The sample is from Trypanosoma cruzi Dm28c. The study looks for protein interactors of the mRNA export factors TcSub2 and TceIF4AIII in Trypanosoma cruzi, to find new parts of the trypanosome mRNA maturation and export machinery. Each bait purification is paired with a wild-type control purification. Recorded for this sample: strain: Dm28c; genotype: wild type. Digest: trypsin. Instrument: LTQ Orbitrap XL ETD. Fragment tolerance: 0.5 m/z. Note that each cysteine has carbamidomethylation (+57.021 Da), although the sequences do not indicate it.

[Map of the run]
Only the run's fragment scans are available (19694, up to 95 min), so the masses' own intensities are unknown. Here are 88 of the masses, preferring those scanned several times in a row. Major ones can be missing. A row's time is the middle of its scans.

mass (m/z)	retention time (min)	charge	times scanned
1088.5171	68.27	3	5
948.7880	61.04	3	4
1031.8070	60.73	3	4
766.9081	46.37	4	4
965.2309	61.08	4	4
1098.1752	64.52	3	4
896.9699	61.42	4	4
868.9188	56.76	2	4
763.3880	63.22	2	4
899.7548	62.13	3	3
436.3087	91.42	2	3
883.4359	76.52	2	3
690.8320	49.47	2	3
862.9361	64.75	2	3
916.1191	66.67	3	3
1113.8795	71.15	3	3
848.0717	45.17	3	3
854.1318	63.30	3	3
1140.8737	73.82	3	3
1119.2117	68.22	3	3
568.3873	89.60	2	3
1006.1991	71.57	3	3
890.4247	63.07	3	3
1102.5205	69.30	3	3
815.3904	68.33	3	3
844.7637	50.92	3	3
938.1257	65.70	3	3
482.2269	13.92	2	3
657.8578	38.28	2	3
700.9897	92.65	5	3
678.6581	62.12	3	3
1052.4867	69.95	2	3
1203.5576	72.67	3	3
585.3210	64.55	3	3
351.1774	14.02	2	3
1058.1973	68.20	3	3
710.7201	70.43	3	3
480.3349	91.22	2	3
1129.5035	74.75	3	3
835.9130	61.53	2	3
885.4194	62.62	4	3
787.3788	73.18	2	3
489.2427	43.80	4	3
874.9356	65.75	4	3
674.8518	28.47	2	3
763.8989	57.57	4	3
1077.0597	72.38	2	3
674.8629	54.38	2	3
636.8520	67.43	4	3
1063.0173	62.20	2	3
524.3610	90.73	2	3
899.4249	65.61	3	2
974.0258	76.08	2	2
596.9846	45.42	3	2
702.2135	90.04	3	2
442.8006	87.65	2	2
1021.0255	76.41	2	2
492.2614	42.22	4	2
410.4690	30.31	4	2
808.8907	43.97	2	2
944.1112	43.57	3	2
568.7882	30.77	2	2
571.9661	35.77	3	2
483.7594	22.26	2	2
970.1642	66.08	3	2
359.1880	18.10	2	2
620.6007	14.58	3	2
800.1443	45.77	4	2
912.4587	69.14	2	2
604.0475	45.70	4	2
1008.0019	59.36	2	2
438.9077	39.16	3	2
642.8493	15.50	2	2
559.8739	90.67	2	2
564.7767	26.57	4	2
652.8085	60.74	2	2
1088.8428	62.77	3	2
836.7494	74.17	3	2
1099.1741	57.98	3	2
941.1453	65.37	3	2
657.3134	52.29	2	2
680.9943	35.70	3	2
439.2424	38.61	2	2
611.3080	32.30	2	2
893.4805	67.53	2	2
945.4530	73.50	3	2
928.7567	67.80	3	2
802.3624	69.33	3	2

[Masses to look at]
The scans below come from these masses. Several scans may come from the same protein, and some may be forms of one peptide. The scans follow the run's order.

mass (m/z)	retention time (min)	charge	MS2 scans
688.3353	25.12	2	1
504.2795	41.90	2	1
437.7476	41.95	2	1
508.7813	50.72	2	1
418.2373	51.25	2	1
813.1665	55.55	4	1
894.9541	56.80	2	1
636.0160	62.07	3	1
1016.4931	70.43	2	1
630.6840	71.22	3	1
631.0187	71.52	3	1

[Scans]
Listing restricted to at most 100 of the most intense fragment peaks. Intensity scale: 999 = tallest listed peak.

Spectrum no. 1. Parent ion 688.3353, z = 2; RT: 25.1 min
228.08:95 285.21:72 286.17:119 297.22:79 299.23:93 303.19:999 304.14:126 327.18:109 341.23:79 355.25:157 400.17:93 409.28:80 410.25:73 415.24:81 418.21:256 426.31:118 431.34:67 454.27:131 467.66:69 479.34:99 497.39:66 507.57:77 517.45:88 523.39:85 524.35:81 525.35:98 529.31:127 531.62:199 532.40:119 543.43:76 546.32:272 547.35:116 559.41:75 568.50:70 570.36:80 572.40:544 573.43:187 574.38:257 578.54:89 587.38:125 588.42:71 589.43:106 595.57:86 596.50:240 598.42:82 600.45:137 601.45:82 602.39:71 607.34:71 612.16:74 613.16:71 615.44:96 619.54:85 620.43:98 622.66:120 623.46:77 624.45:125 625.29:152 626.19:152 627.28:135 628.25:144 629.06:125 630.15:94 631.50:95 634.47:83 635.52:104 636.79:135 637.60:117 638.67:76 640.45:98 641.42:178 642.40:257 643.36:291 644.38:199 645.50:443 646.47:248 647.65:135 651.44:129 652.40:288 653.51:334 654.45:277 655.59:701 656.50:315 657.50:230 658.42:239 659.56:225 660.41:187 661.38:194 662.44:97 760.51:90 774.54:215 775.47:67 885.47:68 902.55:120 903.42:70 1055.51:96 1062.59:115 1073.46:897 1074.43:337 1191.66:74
ID: ALECQEVKDQR [99%]
Source protein: NAD-dependent epimerase/dehydratase domain-containing protein (TCDM_02811, V5DLY1)
Fragment annotation: 285.21 is y2-H2O, 286.17 is a3 or y2-NH3, 303.19 is y2, 400.17 is y3-H2O, 418.21 is y3, 529.31 is y4-NH3, 546.32 is y4, 547.35 is y4 13C, 596.50 is y9++, 645.50 is y5, 646.47 is y5 13C, 774.54 is y6, 775.47 is y6 13C, 885.47 is y7-NH3, 902.55 is y7, 903.42 is y7 13C, 1055.51 is b9-H2O, 1062.59 is y8, 1073.46 is b9, 1074.43 is b9 13C, 1191.66 is y9

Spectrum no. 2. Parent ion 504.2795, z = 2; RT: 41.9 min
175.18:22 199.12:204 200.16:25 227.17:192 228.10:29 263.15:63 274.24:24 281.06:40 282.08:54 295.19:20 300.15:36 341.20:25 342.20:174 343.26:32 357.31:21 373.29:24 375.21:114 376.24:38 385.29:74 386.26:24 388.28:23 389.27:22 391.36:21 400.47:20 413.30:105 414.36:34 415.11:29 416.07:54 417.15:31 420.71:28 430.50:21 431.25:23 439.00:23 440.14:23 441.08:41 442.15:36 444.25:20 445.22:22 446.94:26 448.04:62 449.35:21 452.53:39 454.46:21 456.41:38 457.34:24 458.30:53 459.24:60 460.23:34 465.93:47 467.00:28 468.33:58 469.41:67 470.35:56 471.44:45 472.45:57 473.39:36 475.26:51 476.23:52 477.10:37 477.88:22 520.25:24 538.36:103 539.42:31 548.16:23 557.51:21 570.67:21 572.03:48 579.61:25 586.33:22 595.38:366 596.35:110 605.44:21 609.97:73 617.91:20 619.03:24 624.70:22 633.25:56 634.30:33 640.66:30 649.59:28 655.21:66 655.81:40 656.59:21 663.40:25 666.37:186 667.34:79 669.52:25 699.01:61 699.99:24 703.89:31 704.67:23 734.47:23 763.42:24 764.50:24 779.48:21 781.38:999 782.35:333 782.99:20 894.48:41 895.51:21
ID: LLDAGYTVR [99%]
Source protein: NAD-dependent epimerase/dehydratase domain-containing protein (TCDM_02811, V5DLY1)
Fragment annotation: 175.18 is y1, 199.12 is a2, 227.17 is b2, 274.24 is y2, 342.20 is b3, 375.21 is y3, 376.24 is y3 13C, 413.30 is b4, 414.36 is b4 13C, 520.25 is y4-H2O, 538.36 is y4, 539.42 is y4 13C, 595.38 is y5, 596.35 is y5 13C, 633.25 is b6, 666.37 is y6, 667.34 is y6 13C, 734.47 is b7, 763.42 is y7-H2O, 781.38 is y7, 782.35 is y7 13C, 894.48 is y8, 895.51 is y8 13C

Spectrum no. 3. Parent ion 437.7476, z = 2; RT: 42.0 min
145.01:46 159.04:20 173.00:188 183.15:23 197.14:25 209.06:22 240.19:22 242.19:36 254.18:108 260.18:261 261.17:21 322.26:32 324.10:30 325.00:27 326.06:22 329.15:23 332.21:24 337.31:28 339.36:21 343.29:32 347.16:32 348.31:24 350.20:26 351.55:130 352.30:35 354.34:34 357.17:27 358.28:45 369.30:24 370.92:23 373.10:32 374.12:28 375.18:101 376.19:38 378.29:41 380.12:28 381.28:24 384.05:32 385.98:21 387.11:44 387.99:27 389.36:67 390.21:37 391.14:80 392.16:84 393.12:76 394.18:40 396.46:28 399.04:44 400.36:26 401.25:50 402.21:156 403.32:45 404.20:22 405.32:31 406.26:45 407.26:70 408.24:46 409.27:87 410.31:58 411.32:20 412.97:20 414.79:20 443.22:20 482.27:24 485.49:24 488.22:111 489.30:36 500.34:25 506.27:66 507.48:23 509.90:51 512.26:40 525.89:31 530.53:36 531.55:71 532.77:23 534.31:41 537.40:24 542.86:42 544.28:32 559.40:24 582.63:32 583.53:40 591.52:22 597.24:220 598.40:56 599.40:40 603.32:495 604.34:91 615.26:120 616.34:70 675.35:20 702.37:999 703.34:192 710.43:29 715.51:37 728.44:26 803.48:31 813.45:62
ID: ATVDLDIK [99%]
Source protein: NAD-dependent epimerase/dehydratase domain-containing protein (TCDM_02811, V5DLY1)
Fragment annotation: 173.00 is b2, 242.19 is y2-H2O, 254.18 is b3-H2O, 260.18 is y2, 351.55 is y6++, 357.17 is y3-H2O, 375.18 is y3, 387.11 is b4, 402.21 is y7++, 482.27 is b5-H2O, 488.22 is y4, 489.30 is y4 13C, 597.24 is b6-H2O, 598.40 is b6-H2O 13C, 603.32 is y5, 604.34 is y5 13C, 615.26 is b6, 702.37 is y6, 703.34 is y6 13C, 728.44 is b7, 803.48 is y7

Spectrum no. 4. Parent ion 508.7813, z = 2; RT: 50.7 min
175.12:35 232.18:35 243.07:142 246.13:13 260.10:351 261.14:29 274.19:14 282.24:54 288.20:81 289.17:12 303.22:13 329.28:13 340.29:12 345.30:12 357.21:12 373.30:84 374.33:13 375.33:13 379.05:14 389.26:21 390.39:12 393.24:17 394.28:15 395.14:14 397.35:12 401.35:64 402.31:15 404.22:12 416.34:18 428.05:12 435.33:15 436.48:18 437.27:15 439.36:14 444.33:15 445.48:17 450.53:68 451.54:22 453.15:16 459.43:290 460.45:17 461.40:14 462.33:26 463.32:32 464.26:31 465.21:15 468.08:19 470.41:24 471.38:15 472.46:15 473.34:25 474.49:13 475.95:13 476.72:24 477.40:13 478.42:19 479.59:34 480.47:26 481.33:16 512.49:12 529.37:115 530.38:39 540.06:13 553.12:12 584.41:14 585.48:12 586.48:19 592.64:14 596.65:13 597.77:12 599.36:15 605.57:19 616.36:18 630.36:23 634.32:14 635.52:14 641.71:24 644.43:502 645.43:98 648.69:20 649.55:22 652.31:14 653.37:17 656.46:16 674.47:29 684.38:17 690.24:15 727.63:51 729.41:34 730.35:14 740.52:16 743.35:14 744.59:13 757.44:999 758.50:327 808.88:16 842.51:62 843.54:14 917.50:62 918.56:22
ID: VCIDQLIR [99%]
Source protein: NAD-dependent epimerase/dehydratase domain-containing protein (TCDM_02811, V5DLY1)
Fragment annotation: 175.12 is y1, 232.18 is a2, 243.07 is b2-NH3, 260.10 is b2, 288.20 is y2, 373.30 is b3, 374.33 is b3 13C, 401.35 is y3, 402.31 is y3 13C, 459.43 is y7++, 529.37 is y4, 530.38 is y4 13C, 644.43 is y5, 645.43 is y5 13C, 729.41 is b6, 730.35 is b6 13C, 757.44 is y6, 758.50 is y6 13C, 842.51 is b7, 843.54 is b7 13C, 917.50 is y7, 918.56 is y7 13C

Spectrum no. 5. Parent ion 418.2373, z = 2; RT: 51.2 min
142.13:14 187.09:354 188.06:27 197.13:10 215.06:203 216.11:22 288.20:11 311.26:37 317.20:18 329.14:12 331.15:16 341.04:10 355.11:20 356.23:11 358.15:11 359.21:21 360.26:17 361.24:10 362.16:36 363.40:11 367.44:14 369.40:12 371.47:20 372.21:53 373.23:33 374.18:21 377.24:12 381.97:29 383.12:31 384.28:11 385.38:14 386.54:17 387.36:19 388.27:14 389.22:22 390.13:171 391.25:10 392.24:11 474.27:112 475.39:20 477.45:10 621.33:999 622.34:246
ID: TLFDAIR [99%]
Source protein: NAD-dependent epimerase/dehydratase domain-containing protein (TCDM_02811, V5DLY1)
Fragment annotation: 187.09 is a2, 215.06 is b2, 311.26 is y5++, 359.21 is y3, 362.16 is b3, 474.27 is y4, 475.39 is y4 13C, 621.33 is y5, 622.34 is y5 13C

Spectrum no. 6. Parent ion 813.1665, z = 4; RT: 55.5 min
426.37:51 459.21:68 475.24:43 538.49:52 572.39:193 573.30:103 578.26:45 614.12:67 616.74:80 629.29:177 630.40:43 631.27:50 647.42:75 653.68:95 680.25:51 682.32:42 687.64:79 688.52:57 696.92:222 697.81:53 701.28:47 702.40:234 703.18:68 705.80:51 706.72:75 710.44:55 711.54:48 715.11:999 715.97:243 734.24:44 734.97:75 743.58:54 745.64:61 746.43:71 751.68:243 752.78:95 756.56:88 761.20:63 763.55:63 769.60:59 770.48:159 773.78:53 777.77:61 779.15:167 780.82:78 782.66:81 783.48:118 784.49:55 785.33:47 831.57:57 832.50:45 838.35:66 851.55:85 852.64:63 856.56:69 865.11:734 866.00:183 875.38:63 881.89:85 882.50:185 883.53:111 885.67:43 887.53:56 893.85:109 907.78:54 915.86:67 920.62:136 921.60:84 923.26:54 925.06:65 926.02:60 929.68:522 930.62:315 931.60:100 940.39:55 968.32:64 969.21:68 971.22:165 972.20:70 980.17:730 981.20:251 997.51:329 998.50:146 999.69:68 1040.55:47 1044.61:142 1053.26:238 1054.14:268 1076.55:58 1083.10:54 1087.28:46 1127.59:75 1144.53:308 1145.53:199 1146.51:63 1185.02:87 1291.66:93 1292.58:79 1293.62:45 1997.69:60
ID: [Gln->pyro-Glu]-QPHILGPGVDFFTEDGQPVRPQPGAHTLQK [99%]
Source protein: NAD-dependent epimerase/dehydratase domain-containing protein (TCDM_02811, V5DLY1)
Fragment annotation: 426.37 is y8++, 459.21 is b4, 572.39 is b5, 616.74 is y11++, 629.29 is b6, 630.40 is b6 13C, 653.68 is y18+++, 715.11 is y13++, 751.68 is y20+++ or b21-H2O+++, 779.15 is y14++, 783.48 is b8, 784.49 is b8 13C, 838.35 is b16-H2O++, 851.55 is y8, 865.11 is y16++, 882.50 is b9, 883.53 is b9 13C, 920.62 is y17-H2O++, 929.68 is y17++, 971.22 is y18-H2O++, 980.17 is y18++, 997.51 is b10, 998.50 is b10 13C, 1044.61 is y19-H2O++, 1076.55 is y10, 1144.53 is b11, 1145.53 is b11 13C, 1185.02 is y21++, 1291.66 is b12, 1292.58 is b12 13C

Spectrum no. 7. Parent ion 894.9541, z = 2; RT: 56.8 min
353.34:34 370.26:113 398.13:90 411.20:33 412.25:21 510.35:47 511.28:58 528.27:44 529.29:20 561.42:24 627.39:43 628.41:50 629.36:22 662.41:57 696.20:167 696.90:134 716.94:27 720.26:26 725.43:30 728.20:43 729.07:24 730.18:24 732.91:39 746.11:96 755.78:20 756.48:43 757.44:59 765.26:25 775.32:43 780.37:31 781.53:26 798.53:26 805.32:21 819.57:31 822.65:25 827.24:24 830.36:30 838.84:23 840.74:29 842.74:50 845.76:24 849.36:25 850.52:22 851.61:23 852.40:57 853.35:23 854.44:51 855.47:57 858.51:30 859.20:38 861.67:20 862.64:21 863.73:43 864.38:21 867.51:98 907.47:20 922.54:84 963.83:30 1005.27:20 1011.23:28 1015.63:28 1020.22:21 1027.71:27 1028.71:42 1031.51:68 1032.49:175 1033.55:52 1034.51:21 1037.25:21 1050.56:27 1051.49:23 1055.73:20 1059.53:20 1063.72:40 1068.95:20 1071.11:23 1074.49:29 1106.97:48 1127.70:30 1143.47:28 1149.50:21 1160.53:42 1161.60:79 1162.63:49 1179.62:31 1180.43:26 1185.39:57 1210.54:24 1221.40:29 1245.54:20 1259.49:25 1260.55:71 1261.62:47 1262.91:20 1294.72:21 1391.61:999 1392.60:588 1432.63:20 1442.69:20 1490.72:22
ID: LGGAVPDEQFITDVAEK [99%]
Source protein: Phosphatidylinositol-4-phosphate 5-kinase (TCDM_00325, V5DTY1)
Fragment annotation: 370.26 is a5, 398.13 is b5, 561.42 is y5, 662.41 is y6, 696.20 is y12++, 746.11 is y13++, 757.44 is y7-H2O, 849.36 is b9-H2O, 867.51 is b9, 922.54 is y8, 1032.49 is y9-H2O, 1050.56 is y9, 1127.70 is b11, 1161.60 is y10-H2O, 1179.62 is y10, 1180.43 is y10 13C, 1294.72 is y11, 1391.61 is y12, 1392.60 is y12 13C, 1442.69 is b14, 1490.72 is y13

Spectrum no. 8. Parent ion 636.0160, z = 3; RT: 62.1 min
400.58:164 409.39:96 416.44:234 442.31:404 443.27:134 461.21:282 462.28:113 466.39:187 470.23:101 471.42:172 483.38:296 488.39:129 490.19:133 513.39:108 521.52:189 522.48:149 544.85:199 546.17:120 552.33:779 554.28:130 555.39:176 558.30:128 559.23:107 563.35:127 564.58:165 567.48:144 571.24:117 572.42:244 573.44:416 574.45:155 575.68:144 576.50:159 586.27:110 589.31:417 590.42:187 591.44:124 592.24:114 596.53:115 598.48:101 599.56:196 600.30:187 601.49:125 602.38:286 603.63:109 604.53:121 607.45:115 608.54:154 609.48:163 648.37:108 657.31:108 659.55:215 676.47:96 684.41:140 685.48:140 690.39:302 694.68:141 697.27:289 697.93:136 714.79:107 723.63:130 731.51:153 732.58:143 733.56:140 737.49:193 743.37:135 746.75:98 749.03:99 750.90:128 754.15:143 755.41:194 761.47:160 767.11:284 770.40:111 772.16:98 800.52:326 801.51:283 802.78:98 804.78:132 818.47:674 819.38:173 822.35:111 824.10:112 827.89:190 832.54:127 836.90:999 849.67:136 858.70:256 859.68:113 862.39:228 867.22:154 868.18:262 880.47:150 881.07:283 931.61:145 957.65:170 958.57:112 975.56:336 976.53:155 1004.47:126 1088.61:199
ID: TANTLM[Oxidation]TLLIGATQSQVK [99%]
Source protein: NAD-dependent epimerase/dehydratase domain-containing protein (TCDM_02811, V5DLY1)
Fragment annotation: 461.21 is y4, 462.28 is y4 13C, 466.39 is y9++, 488.39 is b9++, 544.85 is b10++, 573.44 is b11++, 589.31 is y5, 590.42 is y5 13C, 648.37 is b6, 659.55 is b13++, 690.39 is y6, 723.63 is b14++, 743.37 is y7-H2O, 761.47 is y7, 767.11 is b15++, 818.47 is y8, 819.38 is y8 13C, 862.39 is b8, 880.47 is b17++, 931.61 is y9, 975.56 is b9, 976.53 is b9 13C, 1088.61 is b10

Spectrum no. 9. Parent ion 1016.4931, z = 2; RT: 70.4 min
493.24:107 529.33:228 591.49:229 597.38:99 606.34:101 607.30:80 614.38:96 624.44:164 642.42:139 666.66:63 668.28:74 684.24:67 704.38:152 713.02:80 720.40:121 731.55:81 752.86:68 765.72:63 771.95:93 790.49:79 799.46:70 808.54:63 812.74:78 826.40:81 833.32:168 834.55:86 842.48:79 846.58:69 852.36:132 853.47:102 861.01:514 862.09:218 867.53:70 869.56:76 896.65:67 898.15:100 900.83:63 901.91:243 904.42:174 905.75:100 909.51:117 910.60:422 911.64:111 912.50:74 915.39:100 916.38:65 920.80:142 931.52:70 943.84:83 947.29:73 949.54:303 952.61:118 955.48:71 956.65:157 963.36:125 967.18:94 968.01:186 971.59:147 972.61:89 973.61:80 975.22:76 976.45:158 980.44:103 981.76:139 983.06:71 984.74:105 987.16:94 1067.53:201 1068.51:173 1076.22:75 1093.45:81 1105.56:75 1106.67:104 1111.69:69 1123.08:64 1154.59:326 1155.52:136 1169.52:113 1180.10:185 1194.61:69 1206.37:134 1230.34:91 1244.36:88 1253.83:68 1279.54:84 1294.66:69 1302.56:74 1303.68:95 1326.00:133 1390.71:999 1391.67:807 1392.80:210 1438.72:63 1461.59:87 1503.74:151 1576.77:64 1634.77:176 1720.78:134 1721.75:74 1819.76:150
ID: VIVSN[Deamidated]GCFSYAEIAEMIK [90%]
Source protein: NAD-dependent epimerase/dehydratase domain-containing protein (TCDM_02811, V5DLY1)
Fragment annotation: 704.38 is y6, 731.55 is y12++, 833.32 is y7, 861.01 is y15++, 904.42 is y8, 910.60 is y16++, 947.29 is b9-H2O, 967.18 is y17++, 1067.53 is y9, 1068.51 is y9 13C, 1154.59 is y10, 1155.52 is y10 13C, 1461.59 is y12, 1720.78 is y15, 1721.75 is y15 13C, 1819.76 is y16

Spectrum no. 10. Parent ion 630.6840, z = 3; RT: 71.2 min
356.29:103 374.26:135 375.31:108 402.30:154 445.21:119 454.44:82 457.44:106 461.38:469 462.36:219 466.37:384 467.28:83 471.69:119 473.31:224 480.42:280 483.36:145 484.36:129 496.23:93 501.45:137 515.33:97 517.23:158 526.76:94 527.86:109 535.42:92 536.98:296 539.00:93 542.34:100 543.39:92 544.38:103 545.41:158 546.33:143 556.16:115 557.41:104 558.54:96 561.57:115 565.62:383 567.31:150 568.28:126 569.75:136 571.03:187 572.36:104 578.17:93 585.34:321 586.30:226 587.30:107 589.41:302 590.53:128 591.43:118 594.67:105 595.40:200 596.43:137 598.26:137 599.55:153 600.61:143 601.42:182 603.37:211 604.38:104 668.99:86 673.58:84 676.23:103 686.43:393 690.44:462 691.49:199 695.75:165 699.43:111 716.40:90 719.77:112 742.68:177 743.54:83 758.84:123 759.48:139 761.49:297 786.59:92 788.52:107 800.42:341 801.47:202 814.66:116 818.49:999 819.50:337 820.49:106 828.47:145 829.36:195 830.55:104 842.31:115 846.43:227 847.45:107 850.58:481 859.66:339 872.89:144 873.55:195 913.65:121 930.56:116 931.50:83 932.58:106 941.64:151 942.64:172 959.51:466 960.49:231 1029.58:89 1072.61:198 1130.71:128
Relative to scan 8, this peptide measures about 16.00 Da lighter. Shared peaks include scan 8's y4, y5, y6, y7, y8 and y9++. Shifted by that mass, divided by the ion's charge: that scan's b8 to 846.43, b9 to 959.51, b9++ to 480.42, b10 to 1072.61, b10++ to 536.98.
ID: TANTLMTLLIGATQSQVK [99%]
Source protein: NAD-dependent epimerase/dehydratase domain-containing protein (TCDM_02811, V5DLY1)
Fragment annotation: 356.29 is y3-H2O, 374.26 is y3, 461.38 is y4, 466.37 is y9++, 480.42 is b9++, 536.98 is b10++, 565.62 is b11++, 572.36 is y5-NH3, 589.41 is y5, 590.53 is y5 13C, 690.44 is y6, 691.49 is y6 13C, 716.40 is b7-NH3, 761.49 is y7, 818.49 is y8, 819.50 is y8 13C, 828.47 is b8-H2O, 846.43 is b8, 847.45 is b8 13C, 859.66 is y16++, 959.51 is b9, 960.49 is b9 13C, 1072.61 is b10

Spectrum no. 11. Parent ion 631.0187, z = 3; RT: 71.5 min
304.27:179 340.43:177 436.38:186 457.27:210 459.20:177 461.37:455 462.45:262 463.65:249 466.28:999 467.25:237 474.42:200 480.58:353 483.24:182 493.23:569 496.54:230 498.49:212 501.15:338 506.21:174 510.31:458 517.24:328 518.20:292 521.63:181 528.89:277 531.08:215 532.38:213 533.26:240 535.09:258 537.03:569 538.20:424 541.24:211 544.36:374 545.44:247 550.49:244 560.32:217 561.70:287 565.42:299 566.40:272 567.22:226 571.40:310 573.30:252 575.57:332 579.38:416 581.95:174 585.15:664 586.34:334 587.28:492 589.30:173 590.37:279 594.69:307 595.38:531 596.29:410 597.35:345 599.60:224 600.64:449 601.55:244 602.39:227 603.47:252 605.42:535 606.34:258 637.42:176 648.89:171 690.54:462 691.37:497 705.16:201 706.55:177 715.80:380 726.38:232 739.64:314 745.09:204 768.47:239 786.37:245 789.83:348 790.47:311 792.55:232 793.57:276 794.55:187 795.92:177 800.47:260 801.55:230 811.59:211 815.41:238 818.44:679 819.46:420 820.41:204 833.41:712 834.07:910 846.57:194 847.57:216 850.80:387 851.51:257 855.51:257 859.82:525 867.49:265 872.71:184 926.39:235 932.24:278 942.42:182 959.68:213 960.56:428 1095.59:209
ID: TANTLMTLLIGATQSQVK isolated at M+1 [99%]
Source protein: NAD-dependent epimerase/dehydratase domain-containing protein (TCDM_02811, V5DLY1)
Fragment annotation: 461.37 is y4, 466.28 is y9++, 480.58 is b9++, 501.15 is b5, 537.03 is b10++, 565.42 is b11++, 579.38 is y11++, 589.30 is y5, 690.54 is y6, 715.80 is b14++, 818.44 is y8, 819.46 is y8 13C, 846.57 is b8, 859.82 is y16++, 872.71 is b17++, 959.68 is b9

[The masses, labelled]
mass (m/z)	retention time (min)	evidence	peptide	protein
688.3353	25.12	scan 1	ALECQEVKDQR	NAD-dependent epimerase/dehydratase domain-containing protein (V5DLY1)
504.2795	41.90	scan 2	LLDAGYTVR	NAD-dependent epimerase/dehydratase domain-containing protein (V5DLY1)
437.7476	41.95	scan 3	ATVDLDIK	NAD-dependent epimerase/dehydratase domain-containing protein (V5DLY1)
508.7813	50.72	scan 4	VCIDQLIR	NAD-dependent epimerase/dehydratase domain-containing protein (V5DLY1)
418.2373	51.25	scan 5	TLFDAIR	NAD-dependent epimerase/dehydratase domain-containing protein (V5DLY1)
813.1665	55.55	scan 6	[Gln->pyro-Glu]-QPHILGPGVDFFTEDGQPVRPQPGAHTLQK	NAD-dependent epimerase/dehydratase domain-containing protein (V5DLY1)
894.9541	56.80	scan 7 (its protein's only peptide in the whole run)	LGGAVPDEQFITDVAEK	Phosphatidylinositol-4-phosphate 5-kinase (V5DTY1) (rests on one peptide)
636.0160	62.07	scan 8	TANTLM[Oxidation]TLLIGATQSQVK	NAD-dependent epimerase/dehydratase domain-containing protein (V5DLY1)
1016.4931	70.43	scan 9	VIVSN[Deamidated]GCFSYAEIAEMIK	NAD-dependent epimerase/dehydratase domain-containing protein (V5DLY1)
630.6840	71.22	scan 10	TANTLMTLLIGATQSQVK	NAD-dependent epimerase/dehydratase domain-containing protein (V5DLY1)
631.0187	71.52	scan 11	TANTLMTLLIGATQSQVK isolated at M+1	NAD-dependent epimerase/dehydratase domain-containing protein (V5DLY1)

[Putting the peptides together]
- Scans 1, 2, 3, 4, 5, 6, 8, 9, 10 and 11: 8 peptides of NAD-dependent epimerase/dehydratase domain-containing protein (TCDM_02811, V5DLY1). These scans cover residues 26-55, 140-148, 221-227, 354-382, 394-411, 430-437 and 447-454 of its 501 residues.